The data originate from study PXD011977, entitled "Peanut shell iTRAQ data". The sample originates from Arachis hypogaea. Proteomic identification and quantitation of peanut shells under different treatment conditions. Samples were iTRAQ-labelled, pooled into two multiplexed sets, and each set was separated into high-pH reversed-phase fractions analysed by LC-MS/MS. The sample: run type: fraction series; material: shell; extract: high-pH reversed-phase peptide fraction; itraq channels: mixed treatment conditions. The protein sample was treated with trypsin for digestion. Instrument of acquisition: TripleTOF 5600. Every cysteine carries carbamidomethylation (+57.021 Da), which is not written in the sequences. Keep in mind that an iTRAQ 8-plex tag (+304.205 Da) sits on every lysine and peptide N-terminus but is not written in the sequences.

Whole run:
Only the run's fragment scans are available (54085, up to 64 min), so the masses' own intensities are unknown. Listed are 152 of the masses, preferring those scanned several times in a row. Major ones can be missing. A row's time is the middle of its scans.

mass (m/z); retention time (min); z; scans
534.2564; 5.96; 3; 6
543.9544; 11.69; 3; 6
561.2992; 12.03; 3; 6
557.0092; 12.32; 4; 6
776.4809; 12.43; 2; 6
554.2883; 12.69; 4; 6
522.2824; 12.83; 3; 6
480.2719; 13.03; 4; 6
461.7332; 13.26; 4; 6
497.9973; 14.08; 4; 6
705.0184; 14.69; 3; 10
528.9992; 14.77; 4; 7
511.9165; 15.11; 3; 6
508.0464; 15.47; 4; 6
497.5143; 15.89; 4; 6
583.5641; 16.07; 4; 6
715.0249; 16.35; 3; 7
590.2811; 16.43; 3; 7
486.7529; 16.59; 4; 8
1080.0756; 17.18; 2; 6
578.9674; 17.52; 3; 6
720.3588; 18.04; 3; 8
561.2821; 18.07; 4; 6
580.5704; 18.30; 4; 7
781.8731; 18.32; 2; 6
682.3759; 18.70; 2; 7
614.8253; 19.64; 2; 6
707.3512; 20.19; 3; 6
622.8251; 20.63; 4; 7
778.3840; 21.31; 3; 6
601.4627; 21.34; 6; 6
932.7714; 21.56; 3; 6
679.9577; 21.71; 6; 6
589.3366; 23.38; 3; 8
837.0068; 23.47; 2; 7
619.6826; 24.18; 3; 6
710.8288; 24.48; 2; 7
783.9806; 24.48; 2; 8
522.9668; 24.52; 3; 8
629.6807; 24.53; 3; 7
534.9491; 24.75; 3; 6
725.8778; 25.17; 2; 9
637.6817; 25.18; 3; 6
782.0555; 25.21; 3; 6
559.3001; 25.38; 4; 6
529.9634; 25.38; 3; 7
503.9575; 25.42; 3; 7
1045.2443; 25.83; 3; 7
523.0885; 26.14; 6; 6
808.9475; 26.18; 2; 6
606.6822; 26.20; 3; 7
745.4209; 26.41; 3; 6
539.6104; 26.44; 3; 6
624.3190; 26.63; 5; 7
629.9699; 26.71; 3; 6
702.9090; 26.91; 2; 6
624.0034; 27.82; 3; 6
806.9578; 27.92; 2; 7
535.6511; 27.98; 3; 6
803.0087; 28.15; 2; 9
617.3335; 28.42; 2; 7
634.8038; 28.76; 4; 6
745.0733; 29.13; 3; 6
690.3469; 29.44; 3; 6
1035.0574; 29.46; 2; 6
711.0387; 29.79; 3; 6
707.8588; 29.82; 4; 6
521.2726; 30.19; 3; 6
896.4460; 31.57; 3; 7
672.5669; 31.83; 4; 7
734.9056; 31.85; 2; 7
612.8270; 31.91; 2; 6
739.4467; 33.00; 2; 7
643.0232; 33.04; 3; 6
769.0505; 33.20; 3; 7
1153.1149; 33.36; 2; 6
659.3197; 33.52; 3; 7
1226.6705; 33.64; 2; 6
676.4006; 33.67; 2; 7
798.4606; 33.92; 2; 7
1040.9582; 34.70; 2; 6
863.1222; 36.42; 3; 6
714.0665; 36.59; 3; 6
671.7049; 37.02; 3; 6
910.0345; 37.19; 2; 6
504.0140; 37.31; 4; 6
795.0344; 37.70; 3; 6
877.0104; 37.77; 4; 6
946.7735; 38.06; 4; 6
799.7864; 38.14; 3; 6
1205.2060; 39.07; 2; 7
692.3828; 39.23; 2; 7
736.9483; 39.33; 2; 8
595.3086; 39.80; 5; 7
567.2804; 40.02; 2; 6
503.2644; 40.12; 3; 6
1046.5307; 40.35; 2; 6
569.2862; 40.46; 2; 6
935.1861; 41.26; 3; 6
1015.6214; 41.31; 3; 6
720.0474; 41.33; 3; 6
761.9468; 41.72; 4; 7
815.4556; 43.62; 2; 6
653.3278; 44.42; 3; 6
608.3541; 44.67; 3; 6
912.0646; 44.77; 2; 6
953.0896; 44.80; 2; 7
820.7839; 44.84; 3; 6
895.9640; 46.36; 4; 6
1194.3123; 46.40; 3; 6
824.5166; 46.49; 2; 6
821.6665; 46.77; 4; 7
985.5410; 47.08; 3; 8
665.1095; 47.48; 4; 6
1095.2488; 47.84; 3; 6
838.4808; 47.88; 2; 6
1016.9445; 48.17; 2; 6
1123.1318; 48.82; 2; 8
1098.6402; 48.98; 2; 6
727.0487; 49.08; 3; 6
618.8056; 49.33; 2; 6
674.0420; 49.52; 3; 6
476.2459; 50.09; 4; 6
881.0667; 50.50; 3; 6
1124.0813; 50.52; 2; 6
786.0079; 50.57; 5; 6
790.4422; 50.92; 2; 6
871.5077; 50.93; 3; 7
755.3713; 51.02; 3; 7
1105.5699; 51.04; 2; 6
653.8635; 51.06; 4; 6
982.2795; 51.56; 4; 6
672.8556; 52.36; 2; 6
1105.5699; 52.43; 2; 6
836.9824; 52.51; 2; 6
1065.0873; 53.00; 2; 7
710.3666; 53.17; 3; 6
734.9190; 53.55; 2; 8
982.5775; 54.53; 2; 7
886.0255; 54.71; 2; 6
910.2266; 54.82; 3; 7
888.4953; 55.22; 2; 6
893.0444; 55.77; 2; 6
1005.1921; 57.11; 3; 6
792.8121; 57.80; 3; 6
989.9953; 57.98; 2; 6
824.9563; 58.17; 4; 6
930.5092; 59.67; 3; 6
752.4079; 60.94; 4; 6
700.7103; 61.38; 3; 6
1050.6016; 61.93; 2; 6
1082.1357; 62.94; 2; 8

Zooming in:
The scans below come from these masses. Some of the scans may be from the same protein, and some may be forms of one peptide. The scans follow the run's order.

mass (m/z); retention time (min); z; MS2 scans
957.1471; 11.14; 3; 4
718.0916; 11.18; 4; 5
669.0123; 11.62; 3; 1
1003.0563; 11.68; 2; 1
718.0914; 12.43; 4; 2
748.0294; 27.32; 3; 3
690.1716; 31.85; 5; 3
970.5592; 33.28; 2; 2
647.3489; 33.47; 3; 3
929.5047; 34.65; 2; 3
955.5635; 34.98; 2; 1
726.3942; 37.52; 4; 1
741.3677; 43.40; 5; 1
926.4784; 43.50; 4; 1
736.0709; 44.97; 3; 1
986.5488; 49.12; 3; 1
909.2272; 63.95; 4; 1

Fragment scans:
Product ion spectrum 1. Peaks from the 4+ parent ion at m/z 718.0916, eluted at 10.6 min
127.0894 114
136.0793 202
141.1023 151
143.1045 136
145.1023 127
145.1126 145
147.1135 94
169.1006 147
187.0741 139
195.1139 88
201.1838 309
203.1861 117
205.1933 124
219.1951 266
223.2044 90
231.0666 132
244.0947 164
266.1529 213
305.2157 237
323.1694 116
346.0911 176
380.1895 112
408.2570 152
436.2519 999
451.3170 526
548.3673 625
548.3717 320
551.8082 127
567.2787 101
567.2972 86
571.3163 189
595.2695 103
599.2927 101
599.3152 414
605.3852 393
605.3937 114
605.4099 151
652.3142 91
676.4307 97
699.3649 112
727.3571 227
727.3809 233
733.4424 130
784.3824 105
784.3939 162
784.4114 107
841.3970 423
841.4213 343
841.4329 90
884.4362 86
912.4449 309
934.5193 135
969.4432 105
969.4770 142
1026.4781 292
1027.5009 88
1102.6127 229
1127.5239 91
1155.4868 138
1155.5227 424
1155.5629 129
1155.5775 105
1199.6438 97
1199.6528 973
Call: MYQGGAGGEVDDDAPPAGGSGAGPK 0.99
Source protein: Heat shock cognate 70 kDa protein (Ahy_A04g017187, A0A445DA98)
Peak assignments:
127.0894 114 ?
136.0793 202 ?
141.1023 151 ?
143.1045 136 ?
145.1023 127 ?
145.1126 145 ?
147.1135 94 ?
169.1006 147 ?
187.0741 139 ?
195.1139 88 PP internal
201.1838 309 ?
203.1861 117 ?
205.1933 124 ?
219.1951 266 ?
223.2044 90 ?
231.0666 132 ?
244.0947 164 ?
266.1529 213 ?
305.2157 237 ?
323.1694 116 PPAG internal
346.0911 176 ?
380.1895 112 PPAGG internal
408.2570 152 a1
436.2519 999 b1
451.3170 526 y1
548.3673 625 ?
548.3717 320 y2
551.8082 127 y10(2+)
567.2787 101 ?
567.2972 86 ?
571.3163 189 a2
595.2695 103 ?
599.2927 101 ?
599.3152 414 b2
605.3852 393 ?
605.3937 114 y3
605.4099 151 ?
652.3142 91 ?
676.4307 97 y4
699.3649 112 ?
727.3571 227 ?
727.3809 233 b3
733.4424 130 y5
784.3824 105 ?
784.3939 162 b4
784.4114 107 ?
841.3970 423 ?
841.4213 343 b5
841.4329 90 ?
884.4362 86 ?
912.4449 309 b6
934.5193 135 y8
969.4432 105 ?
969.4770 142 b7
1026.4781 292 b8
1027.5009 88 ?
1102.6127 229 y10
1127.5239 91 y23-NH3(2+)
1155.4868 138 ?
1155.5227 424 b9
1155.5629 129 ?
1155.5775 105 ?
1199.6438 97 ?
1199.6528 973 y11

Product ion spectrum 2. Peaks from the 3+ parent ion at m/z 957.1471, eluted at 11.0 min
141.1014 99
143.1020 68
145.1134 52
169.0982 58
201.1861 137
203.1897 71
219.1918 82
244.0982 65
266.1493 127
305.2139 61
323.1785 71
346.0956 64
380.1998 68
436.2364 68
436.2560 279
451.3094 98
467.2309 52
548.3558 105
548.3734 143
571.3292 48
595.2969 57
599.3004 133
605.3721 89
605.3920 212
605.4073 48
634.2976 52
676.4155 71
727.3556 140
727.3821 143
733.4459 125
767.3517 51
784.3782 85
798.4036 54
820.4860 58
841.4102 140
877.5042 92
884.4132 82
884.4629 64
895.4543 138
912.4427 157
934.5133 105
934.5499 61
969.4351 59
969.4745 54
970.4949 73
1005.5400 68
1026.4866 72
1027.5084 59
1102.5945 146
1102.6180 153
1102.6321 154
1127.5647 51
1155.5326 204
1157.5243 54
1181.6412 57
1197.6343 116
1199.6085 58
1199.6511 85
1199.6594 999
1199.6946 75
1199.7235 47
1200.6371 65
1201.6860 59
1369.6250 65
The same neutral mass as scan 1, at another charge and at about the same time. Recurring here: that scan's y1, y2, y3, y4, y5, y8, y10 and y11.
Call: MYQGGAGGEVDDDAPPAGGSGAGPK 0.99
Source protein: Heat shock cognate 70 kDa protein (Ahy_A04g017187, A0A445DA98)
Peak assignments:
141.1014 99 ?
143.1020 68 ?
145.1134 52 ?
169.0982 58 ?
201.1861 137 ?
203.1897 71 ?
219.1918 82 ?
244.0982 65 ?
266.1493 127 APP internal
305.2139 61 ?
323.1785 71 ?
346.0956 64 ?
380.1998 68 ?
436.2364 68 ?
436.2560 279 b1
451.3094 98 y1
467.2309 52 ?
548.3558 105 ?
548.3734 143 y2
571.3292 48 a2
595.2969 57 ?
599.3004 133 b2
605.3721 89 ?
605.3920 212 y3
605.4073 48 ?
634.2976 52 ?
676.4155 71 y4
727.3556 140 ?
727.3821 143 b3
733.4459 125 y5
767.3517 51 b4-NH3
784.3782 85 b4
798.4036 54 ?
820.4860 58 y6
841.4102 140 b5
877.5042 92 y7
884.4132 82 ?
884.4629 64 ?
895.4543 138 ?
912.4427 157 b6
934.5133 105 y8
934.5499 61 ?
969.4351 59 ?
969.4745 54 b7
970.4949 73 ?
1005.5400 68 y9
1026.4866 72 b8
1027.5084 59 ?
1102.5945 146 ?
1102.6180 153 y10
1102.6321 154 ?
1127.5647 51 ?
1155.5326 204 b9
1157.5243 54 ?
1181.6412 57 y11-H2O
1197.6343 116 ?
1199.6085 58 ?
1199.6511 85 ?
1199.6594 999 y11
1199.6946 75 ?
1199.7235 47 ?
1200.6371 65 ?
1201.6860 59 ?
1369.6250 65 b11

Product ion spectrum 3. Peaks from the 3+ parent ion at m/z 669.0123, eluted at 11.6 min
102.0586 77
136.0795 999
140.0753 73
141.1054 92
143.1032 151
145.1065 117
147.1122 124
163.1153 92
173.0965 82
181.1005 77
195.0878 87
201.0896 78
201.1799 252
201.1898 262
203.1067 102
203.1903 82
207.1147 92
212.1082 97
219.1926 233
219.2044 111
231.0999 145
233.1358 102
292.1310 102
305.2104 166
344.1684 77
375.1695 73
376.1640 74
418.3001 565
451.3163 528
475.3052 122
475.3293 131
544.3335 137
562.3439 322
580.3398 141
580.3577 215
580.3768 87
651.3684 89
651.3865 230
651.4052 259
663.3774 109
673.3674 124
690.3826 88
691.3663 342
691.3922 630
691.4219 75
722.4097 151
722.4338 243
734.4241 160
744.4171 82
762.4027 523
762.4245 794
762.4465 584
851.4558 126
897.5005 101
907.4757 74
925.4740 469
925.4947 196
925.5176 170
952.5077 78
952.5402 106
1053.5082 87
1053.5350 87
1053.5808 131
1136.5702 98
Call: IGSEAYQTEAAEK 0.99
Source protein: Alpha/beta hydrolase fold-3 domain-containing protein (Ahy_B08g092461, A0A444Y437)
Peak assignments:
102.0586 77 ?
136.0795 999 ?
140.0753 73 ?
141.1054 92 ?
143.1032 151 ?
145.1065 117 ?
147.1122 124 ?
163.1153 92 ?
173.0965 82 ?
181.1005 77 ?
195.0878 87 ?
201.0896 78 ?
201.1799 252 ?
201.1898 262 ?
203.1067 102 ?
203.1903 82 ?
207.1147 92 ?
212.1082 97 ?
219.1926 233 ?
219.2044 111 ?
231.0999 145 ?
233.1358 102 ?
292.1310 102 ?
305.2104 166 whole tag
344.1684 77 ?
375.1695 73 ?
376.1640 74 ?
418.3001 565 b1
451.3163 528 y1
475.3052 122 ?
475.3293 131 ?
544.3335 137 b3-H2O
562.3439 322 b3
580.3398 141 ?
580.3577 215 y2
580.3768 87 ?
651.3684 89 ?
651.3865 230 ?
651.4052 259 y3
663.3774 109 ?
673.3674 124 ?
690.3826 88 ?
691.3663 342 ?
691.3922 630 b4
691.4219 75 ?
722.4097 151 ?
722.4338 243 y4
734.4241 160 ?
744.4171 82 b5-H2O
762.4027 523 ?
762.4245 794 b5
762.4465 584 ?
851.4558 126 ?
897.5005 101 a6
907.4757 74 b6-H2O
925.4740 469 ?
925.4947 196 b6
925.5176 170 ?
952.5077 78 ?
952.5402 106 y6
1053.5082 87 ?
1053.5350 87 b7
1053.5808 131 ?
1136.5702 98 b8-H2O

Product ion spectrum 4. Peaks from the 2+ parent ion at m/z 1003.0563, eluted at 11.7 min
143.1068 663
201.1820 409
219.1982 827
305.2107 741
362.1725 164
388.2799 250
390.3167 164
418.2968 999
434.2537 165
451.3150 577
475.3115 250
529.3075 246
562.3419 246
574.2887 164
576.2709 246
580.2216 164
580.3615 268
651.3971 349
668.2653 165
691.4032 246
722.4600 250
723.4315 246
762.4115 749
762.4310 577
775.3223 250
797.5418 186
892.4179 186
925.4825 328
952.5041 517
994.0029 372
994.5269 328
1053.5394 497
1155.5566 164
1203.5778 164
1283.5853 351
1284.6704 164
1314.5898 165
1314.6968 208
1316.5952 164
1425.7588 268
The same neutral mass as scan 3, in a different charge state and at about the same time. Shared peaks include scan 3's b3, b4, b5, b6, b7, y1, y2 and y3.
Call: IGSEAYQTEAAEK 0.99
Source protein: Alpha/beta hydrolase fold-3 domain-containing protein (Ahy_B08g092461, A0A444Y437)
Peak assignments:
143.1068 663 ?
201.1820 409 ?
219.1982 827 ?
305.2107 741 whole tag
362.1725 164 ?
388.2799 250 ?
390.3167 164 ?
418.2968 999 b1
434.2537 165 ?
451.3150 577 y1
475.3115 250 b2
529.3075 246 ?
562.3419 246 b3
574.2887 164 ?
576.2709 246 ?
580.2216 164 ?
580.3615 268 y2
651.3971 349 y3
668.2653 165 ?
691.4032 246 b4
722.4600 250 ?
723.4315 246 ?
762.4115 749 ?
762.4310 577 b5
775.3223 250 ?
797.5418 186 ?
892.4179 186 ?
925.4825 328 b6
952.5041 517 ?
994.0029 372 ?
994.5269 328 parent-NH3(2+)
1053.5394 497 b7
1155.5566 164 ?
1203.5778 164 ?
1283.5853 351 ?
1284.6704 164 ?
1314.5898 165 ?
1314.6968 208 y9
1316.5952 164 ?
1425.7588 268 ?

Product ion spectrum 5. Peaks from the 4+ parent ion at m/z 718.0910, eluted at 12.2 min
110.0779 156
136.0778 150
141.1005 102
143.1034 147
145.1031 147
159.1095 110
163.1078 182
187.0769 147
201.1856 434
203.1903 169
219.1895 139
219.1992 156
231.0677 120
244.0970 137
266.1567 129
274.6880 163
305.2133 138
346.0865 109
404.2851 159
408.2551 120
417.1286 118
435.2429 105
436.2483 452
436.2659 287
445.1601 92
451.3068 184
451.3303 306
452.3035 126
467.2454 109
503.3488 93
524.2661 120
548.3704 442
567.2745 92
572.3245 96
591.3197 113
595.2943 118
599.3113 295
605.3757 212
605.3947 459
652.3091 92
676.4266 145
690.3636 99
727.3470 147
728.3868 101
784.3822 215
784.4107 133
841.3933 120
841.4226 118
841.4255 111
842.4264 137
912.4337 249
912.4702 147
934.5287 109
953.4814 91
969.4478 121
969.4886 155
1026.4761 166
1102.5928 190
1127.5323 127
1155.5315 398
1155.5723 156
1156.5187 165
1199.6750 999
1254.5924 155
Same precursor as scan 1, but 2 min later. Recurring here: that scan's b5, b7, b9, y2, y3, y4, y8 and y11.
Call: MYQGGAGGEVDDDAPPAGGSGAGPK 0.99
Source protein: Heat shock cognate 70 kDa protein (Ahy_A04g017187, A0A445DA98)
Peak assignments:
110.0779 156 ?
136.0778 150 immonium Y
141.1005 102 ?
143.1034 147 ?
145.1031 147 ?
159.1095 110 ?
163.1078 182 ?
187.0769 147 ?
201.1856 434 ?
203.1903 169 ?
219.1895 139 ?
219.1992 156 ?
231.0677 120 ?
244.0970 137 ?
266.1567 129 ?
274.6880 163 y2(2+)
305.2133 138 whole tag
346.0865 109 DDD internal
404.2851 159 ?
408.2551 120 a1
417.1286 118 DDDA internal
435.2429 105 ?
436.2483 452 b1
436.2659 287 ?
445.1601 92 VDDD internal
451.3068 184 ?
451.3303 306 ?
452.3035 126 ?
467.2454 109 ?
503.3488 93 ?
524.2661 120 ?
548.3704 442 y2
567.2745 92 ?
572.3245 96 ?
591.3197 113 ?
595.2943 118 ?
599.3113 295 b2
605.3757 212 ?
605.3947 459 y3
652.3091 92 ?
676.4266 145 y4
690.3636 99 ?
727.3470 147 ?
728.3868 101 ?
784.3822 215 ?
784.4107 133 b4
841.3933 120 ?
841.4226 118 b5
841.4255 111 ?
842.4264 137 ?
912.4337 249 ?
912.4702 147 b6
934.5287 109 y8
953.4814 91 ?
969.4478 121 ?
969.4886 155 b7
1026.4761 166 ?
1102.5928 190 ?
1127.5323 127 y23-NH3(2+)
1155.5315 398 b9
1155.5723 156 ?
1156.5187 165 ?
1199.6750 999 y11
1254.5924 155 b10

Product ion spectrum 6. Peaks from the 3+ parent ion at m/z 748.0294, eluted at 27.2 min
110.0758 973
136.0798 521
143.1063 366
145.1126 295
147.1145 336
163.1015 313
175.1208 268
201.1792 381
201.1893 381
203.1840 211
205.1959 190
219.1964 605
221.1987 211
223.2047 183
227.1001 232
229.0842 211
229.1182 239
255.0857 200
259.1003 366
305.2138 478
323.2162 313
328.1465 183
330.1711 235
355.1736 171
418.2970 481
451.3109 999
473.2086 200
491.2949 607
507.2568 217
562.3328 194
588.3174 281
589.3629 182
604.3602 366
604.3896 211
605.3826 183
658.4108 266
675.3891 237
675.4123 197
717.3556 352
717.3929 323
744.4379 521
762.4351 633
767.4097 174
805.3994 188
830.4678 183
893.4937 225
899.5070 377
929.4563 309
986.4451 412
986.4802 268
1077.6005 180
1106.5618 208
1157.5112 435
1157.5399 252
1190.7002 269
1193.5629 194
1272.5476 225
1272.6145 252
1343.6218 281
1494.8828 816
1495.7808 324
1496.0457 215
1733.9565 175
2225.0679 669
Call: WIASHADGNGPDEWLNR 0.99
Source protein: Alpha/beta hydrolase fold-3 domain-containing protein (Ahy_B08g092461, A0A444Y437)
Peak assignments:
110.0758 973 ?
136.0798 521 ?
143.1063 366 ?
145.1126 295 ?
147.1145 336 ?
163.1015 313 ?
175.1208 268 y1
201.1792 381 ?
201.1893 381 ?
203.1840 211 ?
205.1959 190 ?
219.1964 605 ?
221.1987 211 ?
223.2047 183 ?
227.1001 232 ?
229.0842 211 ?
229.1182 239 ?
255.0857 200 ?
259.1003 366 ?
305.2138 478 whole tag
323.2162 313 ?
328.1465 183 ?
330.1711 235 ?
355.1736 171 ?
418.2970 481 ?
451.3109 999 ?
473.2086 200 ?
491.2949 607 b1
507.2568 217 ?
562.3328 194 ?
588.3174 281 y4
589.3629 182 ?
604.3602 366 ?
604.3896 211 ?
605.3826 183 ?
658.4108 266 ?
675.3891 237 ?
675.4123 197 b3
717.3556 352 y5
717.3929 323 ?
744.4379 521 b4-H2O
762.4351 633 b4
767.4097 174 ?
805.3994 188 ?
830.4678 183 ?
893.4937 225 ?
899.5070 377 b5
929.4563 309 y7
986.4451 412 ?
986.4802 268 y8
1077.6005 180 ?
1106.5618 208 ?
1157.5112 435 ?
1157.5399 252 y10
1190.7002 269 ?
1193.5629 194 ?
1272.5476 225 y11
1272.6145 252 ?
1343.6218 281 y12
1494.8828 816 ?
1495.7808 324 ?
1496.0457 215 ?
1733.9565 175 ?
2225.0679 669 ?

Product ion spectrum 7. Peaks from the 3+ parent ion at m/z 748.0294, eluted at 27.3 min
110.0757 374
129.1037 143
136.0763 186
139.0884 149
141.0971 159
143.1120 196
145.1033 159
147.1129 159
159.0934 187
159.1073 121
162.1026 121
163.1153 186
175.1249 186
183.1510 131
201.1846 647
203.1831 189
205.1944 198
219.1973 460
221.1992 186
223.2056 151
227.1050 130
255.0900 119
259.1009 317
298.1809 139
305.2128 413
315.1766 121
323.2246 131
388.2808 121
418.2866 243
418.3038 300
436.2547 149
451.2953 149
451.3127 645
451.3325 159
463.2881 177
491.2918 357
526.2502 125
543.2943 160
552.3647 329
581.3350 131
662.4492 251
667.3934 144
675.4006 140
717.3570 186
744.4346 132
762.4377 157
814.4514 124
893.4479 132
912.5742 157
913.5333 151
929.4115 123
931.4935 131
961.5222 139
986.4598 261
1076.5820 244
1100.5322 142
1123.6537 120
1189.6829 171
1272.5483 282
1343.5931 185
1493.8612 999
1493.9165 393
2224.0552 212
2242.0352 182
Same precursor as scan 6 and at about the same time. Recurring here: scan 6's b1, b3, b4, y5, y8, y11 and y12.
Call: WIASHADGNGPDEWLNR 0.99
Source protein: Alpha/beta hydrolase fold-3 domain-containing protein (Ahy_B08g092461, A0A444Y437)
Peak assignments:
110.0757 374 ?
129.1037 143 ?
136.0763 186 ?
139.0884 149 ?
141.0971 159 ?
143.1120 196 ?
145.1033 159 ?
147.1129 159 ?
159.0934 187 immonium W
159.1073 121 ?
162.1026 121 ?
163.1153 186 ?
175.1249 186 ?
183.1510 131 ?
201.1846 647 ?
203.1831 189 ?
205.1944 198 ?
219.1973 460 ?
221.1992 186 ?
223.2056 151 ?
227.1050 130 ?
255.0900 119 ?
259.1009 317 ?
298.1809 139 ?
305.2128 413 ?
315.1766 121 ?
323.2246 131 ?
388.2808 121 ?
418.2866 243 ?
418.3038 300 ?
436.2547 149 ?
451.2953 149 ?
451.3127 645 ?
451.3325 159 ?
463.2881 177 a1
491.2918 357 b1
526.2502 125 ?
543.2943 160 b7(2+)
552.3647 329 ?
581.3350 131 ?
662.4492 251 ?
667.3934 144 ?
675.4006 140 b3
717.3570 186 y5
744.4346 132 b4-H2O
762.4377 157 b4
814.4514 124 ?
893.4479 132 ?
912.5742 157 ?
913.5333 151 ?
929.4115 123 ?
931.4935 131 ?
961.5222 139 ?
986.4598 261 y8
1076.5820 244 ?
1100.5322 142 y9
1123.6537 120 ?
1189.6829 171 ?
1272.5483 282 y11
1343.5931 185 y12
1493.8612 999 ?
1493.9165 393 ?
2224.0552 212 ?
2242.0352 182 ?

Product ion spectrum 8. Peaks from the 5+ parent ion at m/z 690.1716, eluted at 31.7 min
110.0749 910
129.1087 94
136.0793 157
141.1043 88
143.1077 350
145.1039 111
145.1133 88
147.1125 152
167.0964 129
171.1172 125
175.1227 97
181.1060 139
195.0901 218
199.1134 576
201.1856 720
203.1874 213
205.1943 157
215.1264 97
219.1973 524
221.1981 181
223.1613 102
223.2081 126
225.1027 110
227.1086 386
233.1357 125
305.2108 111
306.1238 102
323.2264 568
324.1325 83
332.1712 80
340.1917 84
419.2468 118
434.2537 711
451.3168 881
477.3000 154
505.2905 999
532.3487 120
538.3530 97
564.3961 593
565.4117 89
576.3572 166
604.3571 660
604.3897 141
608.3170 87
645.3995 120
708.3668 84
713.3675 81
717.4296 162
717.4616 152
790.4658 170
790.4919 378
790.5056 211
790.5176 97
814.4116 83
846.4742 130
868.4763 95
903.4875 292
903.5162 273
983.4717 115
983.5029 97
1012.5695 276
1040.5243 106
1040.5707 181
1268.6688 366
Call: no confident match

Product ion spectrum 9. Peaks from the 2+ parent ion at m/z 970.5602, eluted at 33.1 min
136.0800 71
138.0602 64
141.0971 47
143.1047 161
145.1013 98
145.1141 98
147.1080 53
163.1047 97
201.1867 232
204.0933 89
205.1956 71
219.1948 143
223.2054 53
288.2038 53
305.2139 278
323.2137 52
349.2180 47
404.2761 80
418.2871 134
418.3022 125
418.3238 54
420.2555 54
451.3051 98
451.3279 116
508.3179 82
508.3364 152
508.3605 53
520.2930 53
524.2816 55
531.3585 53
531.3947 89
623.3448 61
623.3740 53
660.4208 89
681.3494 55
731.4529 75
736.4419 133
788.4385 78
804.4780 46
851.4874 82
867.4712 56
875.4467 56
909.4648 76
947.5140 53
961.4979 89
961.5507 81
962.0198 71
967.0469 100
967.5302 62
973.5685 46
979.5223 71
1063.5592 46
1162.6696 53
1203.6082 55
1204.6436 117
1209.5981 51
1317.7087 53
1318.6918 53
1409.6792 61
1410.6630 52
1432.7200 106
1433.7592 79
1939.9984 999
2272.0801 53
Call: IIEATEQDIDGK 0.99
Source protein: PsbP C-terminal domain-containing protein (Ahy_A04g017221, A0A445DAB3)
Peak assignments:
136.0800 71 ?
138.0602 64 ?
141.0971 47 ?
143.1047 161 ?
145.1013 98 ?
145.1141 98 ?
147.1080 53 ?
163.1047 97 ?
201.1867 232 ?
204.0933 89 ?
205.1956 71 ?
219.1948 143 ?
223.2054 53 ?
288.2038 53 ?
305.2139 278 ?
323.2137 52 ?
349.2180 47 ?
404.2761 80 ?
418.2871 134 ?
418.3022 125 b1
418.3238 54 ?
420.2555 54 ?
451.3051 98 ?
451.3279 116 ?
508.3179 82 ?
508.3364 152 y2
508.3605 53 ?
520.2930 53 ?
524.2816 55 ?
531.3585 53 ?
531.3947 89 ?
623.3448 61 ?
623.3740 53 y3
660.4208 89 b3
681.3494 55 ?
731.4529 75 b4
736.4419 133 y4
788.4385 78 ?
804.4780 46 ?
851.4874 82 y5
867.4712 56 ?
875.4467 56 ?
909.4648 76 ?
947.5140 53 ?
961.4979 89 ?
961.5507 81 b6
962.0198 71 parent-NH3(2+)
967.0469 100 ?
967.5302 62 ?
973.5685 46 ?
979.5223 71 y6
1063.5592 46 ?
1162.6696 53 ?
1203.6082 55 ?
1204.6436 117 b8
1209.5981 51 y8
1317.7087 53 b9
1318.6918 53 ?
1409.6792 61 y10
1410.6630 52 ?
1432.7200 106 b10
1433.7592 79 ?
1939.9984 999 ?
2272.0801 53 ?

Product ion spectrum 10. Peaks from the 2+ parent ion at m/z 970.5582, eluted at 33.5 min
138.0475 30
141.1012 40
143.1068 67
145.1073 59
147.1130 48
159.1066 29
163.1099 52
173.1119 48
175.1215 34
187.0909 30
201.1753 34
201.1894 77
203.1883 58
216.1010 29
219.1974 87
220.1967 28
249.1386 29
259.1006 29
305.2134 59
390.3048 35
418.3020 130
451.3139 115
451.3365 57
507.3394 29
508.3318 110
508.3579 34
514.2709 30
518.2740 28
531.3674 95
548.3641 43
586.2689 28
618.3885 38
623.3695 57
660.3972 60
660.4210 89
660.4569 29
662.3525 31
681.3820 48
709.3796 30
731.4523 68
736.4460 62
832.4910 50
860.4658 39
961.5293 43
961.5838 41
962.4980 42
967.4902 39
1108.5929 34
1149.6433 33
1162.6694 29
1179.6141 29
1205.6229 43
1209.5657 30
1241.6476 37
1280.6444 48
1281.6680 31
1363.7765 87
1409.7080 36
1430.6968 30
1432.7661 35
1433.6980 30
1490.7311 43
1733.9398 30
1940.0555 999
The same precursor as scan 9 and at about the same time. Recurring here: that scan's b1, b3, b4, y2, y3, y4 and y10.
Call: IIEATEQDIDGK 0.99
Source protein: PsbP C-terminal domain-containing protein (Ahy_A04g017221, A0A445DAB3)
Peak assignments:
138.0475 30 ?
141.1012 40 ?
143.1068 67 ?
145.1073 59 ?
147.1130 48 ?
159.1066 29 ?
163.1099 52 ?
173.1119 48 ?
175.1215 34 ?
187.0909 30 ?
201.1753 34 ?
201.1894 77 ?
203.1883 58 ?
216.1010 29 ?
219.1974 87 ?
220.1967 28 ?
249.1386 29 ?
259.1006 29 ?
305.2134 59 whole tag
390.3048 35 a1
418.3020 130 b1
451.3139 115 y1
451.3365 57 ?
507.3394 29 ?
508.3318 110 y2
508.3579 34 ?
514.2709 30 ?
518.2740 28 ?
531.3674 95 ?
548.3641 43 ?
586.2689 28 ?
618.3885 38 ?
623.3695 57 y3
660.3972 60 ?
660.4210 89 b3
660.4569 29 ?
662.3525 31 ?
681.3820 48 ?
709.3796 30 ?
731.4523 68 b4
736.4460 62 y4
832.4910 50 ?
860.4658 39 ?
961.5293 43 parent-H2O(2+)
961.5838 41 ?
962.4980 42 y6-NH3
967.4902 39 ?
1108.5929 34 y7
1149.6433 33 ?
1162.6694 29 ?
1179.6141 29 ?
1205.6229 43 ?
1209.5657 30 ?
1241.6476 37 ?
1280.6444 48 y9
1281.6680 31 ?
1363.7765 87 ?
1409.7080 36 y10
1430.6968 30 ?
1432.7661 35 b10
1433.6980 30 ?
1490.7311 43 ?
1733.9398 30 ?
1940.0555 999 ?

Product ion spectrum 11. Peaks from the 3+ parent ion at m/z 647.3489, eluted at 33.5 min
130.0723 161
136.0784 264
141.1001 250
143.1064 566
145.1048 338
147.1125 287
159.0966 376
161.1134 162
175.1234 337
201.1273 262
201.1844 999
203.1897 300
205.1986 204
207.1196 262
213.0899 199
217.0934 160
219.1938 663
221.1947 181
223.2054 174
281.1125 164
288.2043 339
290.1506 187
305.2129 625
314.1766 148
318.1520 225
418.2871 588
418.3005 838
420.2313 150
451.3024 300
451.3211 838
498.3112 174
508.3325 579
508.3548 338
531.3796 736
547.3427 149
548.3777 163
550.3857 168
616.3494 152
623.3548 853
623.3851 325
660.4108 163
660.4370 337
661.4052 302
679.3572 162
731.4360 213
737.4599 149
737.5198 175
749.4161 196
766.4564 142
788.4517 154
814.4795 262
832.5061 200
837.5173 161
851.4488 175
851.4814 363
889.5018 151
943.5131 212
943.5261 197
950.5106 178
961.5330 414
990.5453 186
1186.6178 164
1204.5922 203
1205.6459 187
The same neutral mass as scan 10, in a different charge state and at about the same time. Recurring here: that scan's b1, b3, y1, y2 and y3.
Call: IIEATEQDIDGK 0.99
Source protein: PsbP C-terminal domain-containing protein (Ahy_A04g017221, A0A445DAB3)
Peak assignments:
130.0723 161 ?
136.0784 264 ?
141.1001 250 ?
143.1064 566 ?
145.1048 338 ?
147.1125 287 ?
159.0966 376 ?
161.1134 162 ?
175.1234 337 ?
201.1273 262 ?
201.1844 999 ?
203.1897 300 ?
205.1986 204 ?
207.1196 262 ?
213.0899 199 ?
217.0934 160 ?
219.1938 663 ?
221.1947 181 ?
223.2054 174 ?
281.1125 164 ?
288.2043 339 ?
290.1506 187 ?
305.2129 625 whole tag
314.1766 148 ?
318.1520 225 ?
418.2871 588 ?
418.3005 838 b1
420.2313 150 ?
451.3024 300 ?
451.3211 838 y1
498.3112 174 ?
508.3325 579 y2
508.3548 338 ?
531.3796 736 b2
547.3427 149 ?
548.3777 163 ?
550.3857 168 ?
616.3494 152 ?
623.3548 853 y3
623.3851 325 ?
660.4108 163 b3
660.4370 337 ?
661.4052 302 ?
679.3572 162 ?
731.4360 213 ?
737.4599 149 ?
737.5198 175 ?
749.4161 196 ?
766.4564 142 ?
788.4517 154 ?
814.4795 262 ?
832.5061 200 b5
837.5173 161 ?
851.4488 175 ?
851.4814 363 y5
889.5018 151 ?
943.5131 212 ?
943.5261 197 b6-H2O
950.5106 178 ?
961.5330 414 b6
990.5453 186 ?
1186.6178 164 b8-H2O
1204.5922 203 ?
1205.6459 187 ?

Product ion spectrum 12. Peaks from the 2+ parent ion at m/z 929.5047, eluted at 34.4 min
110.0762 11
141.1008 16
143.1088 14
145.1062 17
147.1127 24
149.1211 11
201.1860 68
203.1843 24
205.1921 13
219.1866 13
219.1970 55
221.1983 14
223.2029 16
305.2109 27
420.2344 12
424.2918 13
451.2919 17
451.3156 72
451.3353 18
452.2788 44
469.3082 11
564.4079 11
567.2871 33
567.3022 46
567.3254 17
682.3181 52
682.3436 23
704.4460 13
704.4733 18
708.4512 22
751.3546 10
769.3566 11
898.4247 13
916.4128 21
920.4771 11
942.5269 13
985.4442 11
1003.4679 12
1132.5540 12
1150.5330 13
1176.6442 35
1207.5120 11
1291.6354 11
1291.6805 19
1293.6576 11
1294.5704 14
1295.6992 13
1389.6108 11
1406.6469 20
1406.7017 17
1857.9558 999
Call: FDDSFSFGSIK 0.99
Source protein: Aquaporin (Ahy_B09g094921, A0A444XCH9)
Peak assignments:
110.0762 11 ?
141.1008 16 ?
143.1088 14 ?
145.1062 17 ?
147.1127 24 ?
149.1211 11 ?
201.1860 68 ?
203.1843 24 ?
205.1921 13 ?
219.1866 13 ?
219.1970 55 ?
221.1983 14 ?
223.2029 16 ?
305.2109 27 whole tag
420.2344 12 ?
424.2918 13 a1
451.2919 17 ?
451.3156 72 y1
451.3353 18 ?
452.2788 44 b1
469.3082 11 ?
564.4079 11 y2
567.2871 33 ?
567.3022 46 b2
567.3254 17 ?
682.3181 52 ?
682.3436 23 b3
704.4460 13 ?
704.4733 18 ?
708.4512 22 y4
751.3546 10 b4-H2O
769.3566 11 b4
898.4247 13 b5-H2O
916.4128 21 b5
920.4771 11 parent-H2O(2+)
942.5269 13 ?
985.4442 11 b6-H2O
1003.4679 12 b6
1132.5540 12 ?
1150.5330 13 b7
1176.6442 35 y8
1207.5120 11 ?
1291.6354 11 ?
1291.6805 19 y9
1293.6576 11 ?
1294.5704 14 b9
1295.6992 13 ?
1389.6108 11 ?
1406.6469 20 ?
1406.7017 17 y10
1857.9558 999 ?

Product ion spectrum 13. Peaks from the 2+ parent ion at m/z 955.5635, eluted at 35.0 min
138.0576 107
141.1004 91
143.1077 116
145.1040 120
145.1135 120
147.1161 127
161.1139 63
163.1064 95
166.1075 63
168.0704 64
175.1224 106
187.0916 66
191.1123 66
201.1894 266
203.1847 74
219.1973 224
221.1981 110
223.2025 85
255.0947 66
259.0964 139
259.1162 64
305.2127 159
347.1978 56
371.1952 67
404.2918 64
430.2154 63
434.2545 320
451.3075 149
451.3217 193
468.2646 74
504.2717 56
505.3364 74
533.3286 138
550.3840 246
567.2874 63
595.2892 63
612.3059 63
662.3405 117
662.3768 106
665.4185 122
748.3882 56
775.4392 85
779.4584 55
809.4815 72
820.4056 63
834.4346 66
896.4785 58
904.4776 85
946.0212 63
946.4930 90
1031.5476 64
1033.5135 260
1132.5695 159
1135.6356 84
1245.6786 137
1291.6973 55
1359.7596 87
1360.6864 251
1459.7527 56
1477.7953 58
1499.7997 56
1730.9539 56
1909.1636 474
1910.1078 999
Call: EVEIEEVIDVK 0.99
Source protein: Eukaryotic translation initiation factor 3 subunit B (Ahy_B10g104643, A0A444X619)
Peak assignments:
138.0576 107 ?
141.1004 91 ?
143.1077 116 ?
145.1040 120 ?
145.1135 120 ?
147.1161 127 ?
161.1139 63 ?
163.1064 95 ?
166.1075 63 ?
168.0704 64 ?
175.1224 106 ?
187.0916 66 ?
191.1123 66 ?
201.1894 266 ?
203.1847 74 ?
219.1973 224 ?
221.1981 110 ?
223.2025 85 ?
255.0947 66 ?
259.0964 139 ?
259.1162 64 ?
305.2127 159 whole tag
347.1978 56 ?
371.1952 67 ?
404.2918 64 ?
430.2154 63 ?
434.2545 320 b1
451.3075 149 ?
451.3217 193 y1
468.2646 74 ?
504.2717 56 ?
505.3364 74 a2
533.3286 138 b2
550.3840 246 y2
567.2874 63 ?
595.2892 63 ?
612.3059 63 ?
662.3405 117 ?
662.3768 106 b3
665.4185 122 y3
748.3882 56 ?
775.4392 85 b4
779.4584 55 ?
809.4815 72 ?
820.4056 63 ?
834.4346 66 ?
896.4785 58 ?
904.4776 85 b5
946.0212 63 ?
946.4930 90 ?
1031.5476 64 ?
1033.5135 260 ?
1132.5695 159 ?
1135.6356 84 y7
1245.6786 137 b8
1291.6973 55 ?
1359.7596 87 y9-H2O
1360.6864 251 ?
1459.7527 56 ?
1477.7953 58 ?
1499.7997 56 ?
1730.9539 56 ?
1909.1636 474 ?
1910.1078 999 ?

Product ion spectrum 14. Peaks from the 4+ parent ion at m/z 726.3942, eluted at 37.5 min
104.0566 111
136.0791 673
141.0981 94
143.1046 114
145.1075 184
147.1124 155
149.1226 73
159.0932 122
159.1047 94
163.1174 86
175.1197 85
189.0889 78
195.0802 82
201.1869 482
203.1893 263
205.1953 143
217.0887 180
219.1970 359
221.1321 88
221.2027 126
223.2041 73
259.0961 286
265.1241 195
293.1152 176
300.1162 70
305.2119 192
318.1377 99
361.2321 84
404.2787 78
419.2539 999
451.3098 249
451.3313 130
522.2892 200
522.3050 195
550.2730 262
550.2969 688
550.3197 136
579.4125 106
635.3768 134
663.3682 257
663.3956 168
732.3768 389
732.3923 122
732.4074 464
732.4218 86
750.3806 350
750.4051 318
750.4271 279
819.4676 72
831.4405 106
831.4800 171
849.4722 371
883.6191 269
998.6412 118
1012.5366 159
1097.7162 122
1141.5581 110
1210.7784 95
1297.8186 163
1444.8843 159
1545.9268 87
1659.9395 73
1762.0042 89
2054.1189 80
Call: NMISVYETDTFSLVDKK 0.99
Source protein: Eukaryotic translation initiation factor 3 subunit B (Ahy_B10g104643, A0A444X619)
Peak assignments:
104.0566 111 ?
136.0791 673 ?
141.0981 94 ?
143.1046 114 ?
145.1075 184 ?
147.1124 155 ?
149.1226 73 ?
159.0932 122 ?
159.1047 94 ?
163.1174 86 ?
175.1197 85 ?
189.0889 78 ?
195.0802 82 ?
201.1869 482 ?
203.1893 263 ?
205.1953 143 ?
217.0887 180 ?
219.1970 359 ?
221.1321 88 ?
221.2027 126 ?
223.2041 73 ?
259.0961 286 ?
265.1241 195 ?
293.1152 176 ?
300.1162 70 ?
305.2119 192 whole tag
318.1377 99 ?
361.2321 84 ?
404.2787 78 y5(3+)
419.2539 999 b1
451.3098 249 y1
451.3313 130 ?
522.2892 200 ?
522.3050 195 a2
550.2730 262 ?
550.2969 688 b2
550.3197 136 ?
579.4125 106 ?
635.3768 134 a3
663.3682 257 b3
663.3956 168 ?
732.3768 389 ?
732.3923 122 ?
732.4074 464 b4-H2O
732.4218 86 ?
750.3806 350 ?
750.4051 318 b4
750.4271 279 ?
819.4676 72 ?
831.4405 106 ?
831.4800 171 b5-H2O
849.4722 371 b5
883.6191 269 y2
998.6412 118 y3
1012.5366 159 b6
1097.7162 122 y4
1141.5581 110 b7
1210.7784 95 y5
1297.8186 163 y6
1444.8843 159 y7
1545.9268 87 y8
1659.9395 73 ?
1762.0042 89 y10
2054.1189 80 y12

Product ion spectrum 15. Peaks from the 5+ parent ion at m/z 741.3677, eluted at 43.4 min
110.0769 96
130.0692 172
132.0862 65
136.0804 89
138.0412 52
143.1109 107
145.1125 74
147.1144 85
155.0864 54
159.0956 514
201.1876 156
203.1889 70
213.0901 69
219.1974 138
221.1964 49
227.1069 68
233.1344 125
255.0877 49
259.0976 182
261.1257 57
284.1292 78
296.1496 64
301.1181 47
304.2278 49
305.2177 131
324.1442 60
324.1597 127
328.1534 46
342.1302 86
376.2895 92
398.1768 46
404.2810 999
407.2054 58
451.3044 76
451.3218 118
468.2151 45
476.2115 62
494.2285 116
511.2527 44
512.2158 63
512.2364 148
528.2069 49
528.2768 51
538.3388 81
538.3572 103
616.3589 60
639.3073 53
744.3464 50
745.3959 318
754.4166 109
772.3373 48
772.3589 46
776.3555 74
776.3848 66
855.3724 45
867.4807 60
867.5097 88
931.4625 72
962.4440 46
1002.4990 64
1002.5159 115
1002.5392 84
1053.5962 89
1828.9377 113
Call: VPDEWAPPETSPYTPGENLQHWLTDSK 0.90
Source protein: Eukaryotic translation initiation factor 3 subunit B (Ahy_B10g104643, A0A444X619)
Peak assignments:
110.0769 96 ?
130.0692 172 ?
132.0862 65 ?
136.0804 89 ?
138.0412 52 ?
143.1109 107 ?
145.1125 74 ?
147.1144 85 ?
155.0864 54 ?
159.0956 514 ?
201.1876 156 ?
203.1889 70 ?
213.0901 69 ?
219.1974 138 ?
221.1964 49 ?
227.1069 68 ?
233.1344 125 ?
255.0877 49 ?
259.0976 182 ?
261.1257 57 ?
284.1292 78 ?
296.1496 64 ?
301.1181 47 ?
304.2278 49 ?
305.2177 131 ?
324.1442 60 ?
324.1597 127 ?
328.1534 46 ?
342.1302 86 PDE internal
376.2895 92 a1
398.1768 46 ?
404.2810 999 b1
407.2054 58 ?
451.3044 76 ?
451.3218 118 y1
468.2151 45 ?
476.2115 62 ?
494.2285 116 ?
511.2527 44 PGENL internal
512.2158 63 ?
512.2364 148 PPETS internal
528.2069 49 PDEW internal
528.2768 51 ?
538.3388 81 ?
538.3572 103 y2
616.3589 60 b3
639.3073 53 PGENLQ internal
744.3464 50 ?
745.3959 318 b4
754.4166 109 y4
772.3373 48 ?
772.3589 46 ?
776.3555 74 ?
776.3848 66 ?
855.3724 45 ?
867.4807 60 ?
867.5097 88 y5
931.4625 72 ?
962.4440 46 ?
1002.4990 64 ?
1002.5159 115 b6
1002.5392 84 ?
1053.5962 89 y6
1828.9377 113 y13

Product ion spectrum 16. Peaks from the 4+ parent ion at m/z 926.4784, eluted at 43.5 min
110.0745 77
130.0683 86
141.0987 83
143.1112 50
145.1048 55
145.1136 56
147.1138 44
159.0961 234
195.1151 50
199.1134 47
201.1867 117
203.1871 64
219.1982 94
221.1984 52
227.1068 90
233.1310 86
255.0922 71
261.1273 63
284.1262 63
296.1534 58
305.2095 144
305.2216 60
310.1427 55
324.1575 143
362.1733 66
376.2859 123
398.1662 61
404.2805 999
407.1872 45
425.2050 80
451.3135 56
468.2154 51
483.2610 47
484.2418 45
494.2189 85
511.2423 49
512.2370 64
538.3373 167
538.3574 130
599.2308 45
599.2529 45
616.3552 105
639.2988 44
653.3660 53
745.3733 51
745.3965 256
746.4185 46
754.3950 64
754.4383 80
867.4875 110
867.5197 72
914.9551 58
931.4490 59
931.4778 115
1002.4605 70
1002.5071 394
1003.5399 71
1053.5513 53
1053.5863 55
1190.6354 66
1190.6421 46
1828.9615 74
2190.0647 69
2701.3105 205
The same neutral mass as scan 15, at another charge and at about the same time. Shared peaks include that scan's b3, b4, b6, y1, y2, y5, y6 and y13.
Call: VPDEWAPPETSPYTPGENLQHWLTDSK 0.99
Source protein: Eukaryotic translation initiation factor 3 subunit B (Ahy_B10g104643, A0A444X619)
Peak assignments:
110.0745 77 ?
130.0683 86 ?
141.0987 83 ?
143.1112 50 ?
145.1048 55 ?
145.1136 56 ?
147.1138 44 ?
159.0961 234 ?
195.1151 50 ?
199.1134 47 ?
201.1867 117 ?
203.1871 64 ?
219.1982 94 ?
221.1984 52 ?
227.1068 90 ?
233.1310 86 ?
255.0922 71 ?
261.1273 63 ?
284.1262 63 ?
296.1534 58 ?
305.2095 144 whole tag
305.2216 60 ?
310.1427 55 ?
324.1575 143 ?
362.1733 66 ?
376.2859 123 a1
398.1662 61 PGEN internal
404.2805 999 b1
407.1872 45 ?
425.2050 80 ?
451.3135 56 y1
468.2154 51 ?
483.2610 47 ?
484.2418 45 ?
494.2189 85 ?
511.2423 49 ?
512.2370 64 ?
538.3373 167 ?
538.3574 130 y2
599.2308 45 ?
599.2529 45 ?
616.3552 105 b3
639.2988 44 ?
653.3660 53 y3
745.3733 51 ?
745.3965 256 b4
746.4185 46 ?
754.3950 64 ?
754.4383 80 y4
867.4875 110 ?
867.5197 72 y5
914.9551 58 ?
931.4490 59 ?
931.4778 115 b5
1002.4605 70 ?
1002.5071 394 b6
1003.5399 71 ?
1053.5513 53 ?
1053.5863 55 y6
1190.6354 66 ?
1190.6421 46 y7
1828.9615 74 y13
2190.0647 69 ?
2701.3105 205 y21

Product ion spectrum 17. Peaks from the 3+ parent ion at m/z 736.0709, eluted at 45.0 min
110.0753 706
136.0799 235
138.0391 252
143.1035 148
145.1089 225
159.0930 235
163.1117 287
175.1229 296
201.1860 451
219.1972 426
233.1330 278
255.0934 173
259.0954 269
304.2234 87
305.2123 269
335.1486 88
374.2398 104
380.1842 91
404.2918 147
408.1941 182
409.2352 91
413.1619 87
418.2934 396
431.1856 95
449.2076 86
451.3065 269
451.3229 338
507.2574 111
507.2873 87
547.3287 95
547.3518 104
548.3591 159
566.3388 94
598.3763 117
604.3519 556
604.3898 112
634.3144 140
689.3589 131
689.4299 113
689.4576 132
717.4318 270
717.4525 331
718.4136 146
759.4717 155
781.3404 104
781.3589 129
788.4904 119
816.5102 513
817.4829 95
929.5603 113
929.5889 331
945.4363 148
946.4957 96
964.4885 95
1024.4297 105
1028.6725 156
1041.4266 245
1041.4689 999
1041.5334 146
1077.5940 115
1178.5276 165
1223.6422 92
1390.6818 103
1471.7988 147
Call: IEGIVLVHPYFWGSER 0.99
Source protein: Alpha/beta hydrolase fold-3 domain-containing protein (Ahy_B08g092461, A0A444Y437)
Peak assignments:
110.0753 706 ?
136.0799 235 ?
138.0391 252 ?
143.1035 148 ?
145.1089 225 ?
159.0930 235 immonium W
163.1117 287 ?
175.1229 296 ?
201.1860 451 ?
219.1972 426 ?
233.1330 278 ?
255.0934 173 ?
259.0954 269 ?
304.2234 87 ?
305.2123 269 whole tag
335.1486 88 ?
374.2398 104 ?
380.1842 91 ?
404.2918 147 ?
408.1941 182 ?
409.2352 91 ?
413.1619 87 ?
418.2934 396 b1
431.1856 95 y4-NH3
449.2076 86 ?
451.3065 269 ?
451.3229 338 ?
507.2574 111 ?
507.2873 87 ?
547.3287 95 b2
547.3518 104 ?
548.3591 159 ?
566.3388 94 ?
598.3763 117 ?
604.3519 556 b3
604.3898 112 ?
634.3144 140 ?
689.3589 131 ?
689.4299 113 ?
689.4576 132 ?
717.4318 270 ?
717.4525 331 b4
718.4136 146 ?
759.4717 155 ?
781.3404 104 ?
781.3589 129 y6
788.4904 119 ?
816.5102 513 b5
817.4829 95 ?
929.5603 113 ?
929.5889 331 b6
945.4363 148 ?
946.4957 96 ?
964.4885 95 ?
1024.4297 105 y8-NH3
1028.6725 156 b7
1041.4266 245 ?
1041.4689 999 y8
1041.5334 146 ?
1077.5940 115 ?
1178.5276 165 y9
1223.6422 92 ?
1390.6818 103 y11
1471.7988 147 ?

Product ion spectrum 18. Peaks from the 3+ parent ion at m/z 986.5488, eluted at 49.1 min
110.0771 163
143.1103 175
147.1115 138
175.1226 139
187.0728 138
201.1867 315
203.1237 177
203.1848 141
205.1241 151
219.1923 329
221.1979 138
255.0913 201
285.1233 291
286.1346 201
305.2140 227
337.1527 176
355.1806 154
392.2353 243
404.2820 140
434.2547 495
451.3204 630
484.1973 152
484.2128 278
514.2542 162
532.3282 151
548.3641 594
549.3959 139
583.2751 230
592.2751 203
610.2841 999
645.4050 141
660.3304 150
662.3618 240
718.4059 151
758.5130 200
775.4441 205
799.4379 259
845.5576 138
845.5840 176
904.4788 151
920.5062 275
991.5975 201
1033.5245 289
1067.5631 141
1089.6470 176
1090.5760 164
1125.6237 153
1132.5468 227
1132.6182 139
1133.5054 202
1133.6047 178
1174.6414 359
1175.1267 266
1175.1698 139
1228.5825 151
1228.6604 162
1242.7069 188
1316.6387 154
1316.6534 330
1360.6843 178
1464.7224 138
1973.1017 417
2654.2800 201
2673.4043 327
Relative to scan 13, the neutral mass is about 1047.51 Da heavier. Shared peaks include that scan's b1, b3, b4 and b5.
Call: EVEIEEVIDVKEEVVPLDHE 0.99
Source protein: Eukaryotic translation initiation factor 3 subunit B (Ahy_B10g104643, A0A444X619)
Peak assignments:
110.0771 163 ?
143.1103 175 ?
147.1115 138 ?
175.1226 139 ?
187.0728 138 ?
201.1867 315 ?
203.1237 177 ?
203.1848 141 ?
205.1241 151 ?
219.1923 329 ?
221.1979 138 ?
255.0913 201 ?
285.1233 291 y2
286.1346 201 ?
305.2140 227 whole tag
337.1527 176 ?
355.1806 154 y6(2+)
392.2353 243 ?
404.2820 140 ?
434.2547 495 b1
451.3204 630 ?
484.1973 152 ?
484.2128 278 ?
514.2542 162 ?
532.3282 151 ?
548.3641 594 ?
549.3959 139 ?
583.2751 230 ?
592.2751 203 y5-H2O
610.2841 999 y5
645.4050 141 ?
660.3304 150 ?
662.3618 240 b3
718.4059 151 ?
758.5130 200 ?
775.4441 205 b4
799.4379 259 y11(2+)
845.5576 138 ?
845.5840 176 ?
904.4788 151 b5
920.5062 275 ?
991.5975 201 ?
1033.5245 289 b6
1067.5631 141 ?
1089.6470 176 ?
1090.5760 164 ?
1125.6237 153 ?
1132.5468 227 ?
1132.6182 139 b7
1133.5054 202 ?
1133.6047 178 ?
1174.6414 359 b15(2+)
1175.1267 266 ?
1175.1698 139 ?
1228.5825 151 ?
1228.6604 162 ?
1242.7069 188 ?
1316.6387 154 ?
1316.6534 330 ?
1360.6843 178 ?
1464.7224 138 ?
1973.1017 417 ?
2654.2800 201 ?
2673.4043 327 ?

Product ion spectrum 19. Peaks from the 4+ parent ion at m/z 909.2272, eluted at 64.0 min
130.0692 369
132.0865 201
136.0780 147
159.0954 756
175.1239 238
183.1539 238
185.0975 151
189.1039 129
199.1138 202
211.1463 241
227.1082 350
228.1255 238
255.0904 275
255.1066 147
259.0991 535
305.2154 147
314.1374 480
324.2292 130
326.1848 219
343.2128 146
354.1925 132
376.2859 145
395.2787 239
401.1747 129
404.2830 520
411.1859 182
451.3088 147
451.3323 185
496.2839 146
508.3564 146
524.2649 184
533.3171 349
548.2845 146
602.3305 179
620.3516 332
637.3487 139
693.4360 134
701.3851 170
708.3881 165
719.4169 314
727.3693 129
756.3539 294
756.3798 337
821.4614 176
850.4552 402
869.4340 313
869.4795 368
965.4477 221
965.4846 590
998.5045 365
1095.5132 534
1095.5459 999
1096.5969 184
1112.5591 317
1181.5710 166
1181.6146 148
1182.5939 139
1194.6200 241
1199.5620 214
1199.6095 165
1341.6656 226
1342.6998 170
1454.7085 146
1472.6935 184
Call: VESVMDFSWSPTDPILALFVPELGGGNQPAR 0.99
Source protein: Eukaryotic translation initiation factor 3 subunit B (Ahy_B10g104643, A0A444X619)
Peak assignments:
130.0692 369 ?
132.0865 201 ?
136.0780 147 ?
159.0954 756 ?
175.1239 238 ?
183.1539 238 ?
185.0975 151 ?
189.1039 129 ?
199.1138 202 ?
211.1463 241 ?
227.1082 350 ?
228.1255 238 ?
255.0904 275 ?
255.1066 147 ?
259.0991 535 ?
305.2154 147 ?
314.1374 480 ?
324.2292 130 PIL internal
326.1848 219 y3-NH3
343.2128 146 y3
354.1925 132 ?
376.2859 145 a1
395.2787 239 ?
401.1747 129 ?
404.2830 520 b1
411.1859 182 PTDP internal
451.3088 147 ?
451.3323 185 ?
496.2839 146 ?
508.3564 146 ?
524.2649 184 ?
533.3171 349 b2
548.2845 146 y11(2+)
602.3305 179 ?
620.3516 332 b3
637.3487 139 PTDPIL internal
693.4360 134 ?
701.3851 170 ?
708.3881 165 ?
719.4169 314 b4
727.3693 129 ?
756.3539 294 ?
756.3798 337 y8
821.4614 176 ?
850.4552 402 b5
869.4340 313 ?
869.4795 368 ?
965.4477 221 ?
965.4846 590 b6
998.5045 365 y10
1095.5132 534 ?
1095.5459 999 y11
1096.5969 184 ?
1112.5591 317 b7
1181.5710 166 b8-H2O
1181.6146 148 ?
1182.5939 139 ?
1194.6200 241 y12
1199.5620 214 ?
1199.6095 165 b8
1341.6656 226 y13
1342.6998 170 ?
1454.7085 146 b10-H2O
1472.6935 184 b10

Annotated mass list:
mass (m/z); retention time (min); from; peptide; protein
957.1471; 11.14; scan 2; MYQGGAGGEVDDDAPPAGGSGAGPK; Heat shock cognate 70 kDa protein (A0A445DA98)
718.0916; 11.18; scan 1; MYQGGAGGEVDDDAPPAGGSGAGPK; Heat shock cognate 70 kDa protein (A0A445DA98)
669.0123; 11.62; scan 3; IGSEAYQTEAAEK; Alpha/beta hydrolase fold-3 domain-containing protein (A0A444Y437)
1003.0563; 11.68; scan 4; IGSEAYQTEAAEK; Alpha/beta hydrolase fold-3 domain-containing protein (A0A444Y437)
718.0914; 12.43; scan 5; MYQGGAGGEVDDDAPPAGGSGAGPK; Heat shock cognate 70 kDa protein (A0A445DA98)
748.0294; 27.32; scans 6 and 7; WIASHADGNGPDEWLNR; Alpha/beta hydrolase fold-3 domain-containing protein (A0A444Y437)
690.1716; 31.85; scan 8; unlabelled; -
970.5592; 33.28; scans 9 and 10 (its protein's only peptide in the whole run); IIEATEQDIDGK; PsbP C-terminal domain-containing protein (A0A445DAB3) (rests on one peptide)
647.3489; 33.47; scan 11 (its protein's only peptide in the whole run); IIEATEQDIDGK; PsbP C-terminal domain-containing protein (A0A445DAB3) (rests on one peptide)
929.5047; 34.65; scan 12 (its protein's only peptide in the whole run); FDDSFSFGSIK; Aquaporin (A0A444XCH9) (rests on one peptide)
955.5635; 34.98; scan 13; EVEIEEVIDVK; Eukaryotic translation initiation factor 3 subunit B (A0A444X619)
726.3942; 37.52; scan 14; NMISVYETDTFSLVDKK; Eukaryotic translation initiation factor 3 subunit B (A0A444X619)
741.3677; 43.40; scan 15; VPDEWAPPETSPYTPGENLQHWLTDSK; Eukaryotic translation initiation factor 3 subunit B (A0A444X619)
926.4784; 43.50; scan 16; VPDEWAPPETSPYTPGENLQHWLTDSK; Eukaryotic translation initiation factor 3 subunit B (A0A444X619)
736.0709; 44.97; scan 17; IEGIVLVHPYFWGSER; Alpha/beta hydrolase fold-3 domain-containing protein (A0A444Y437)
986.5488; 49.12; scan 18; EVEIEEVIDVKEEVVPLDHE; Eukaryotic translation initiation factor 3 subunit B (A0A444X619)
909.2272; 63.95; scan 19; VESVMDFSWSPTDPILALFVPELGGGNQPAR; Eukaryotic translation initiation factor 3 subunit B (A0A444X619)

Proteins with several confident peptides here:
- Scans 3, 4, 6, 7 and 17: 3 peptides of Alpha/beta hydrolase fold-3 domain-containing protein (Ahy_B08g092461, A0A444Y437). These scans cover residues 146-162 and 198-226 of its 328 residues.
- Scans 13, 14, 15, 16, 18 and 19: 5 peptides of Eukaryotic translation initiation factor 3 subunit B (Ahy_B10g104643, A0A444X619). These scans cover residues 154-180, 341-357, 361-391 and 698-717 of its 717 residues.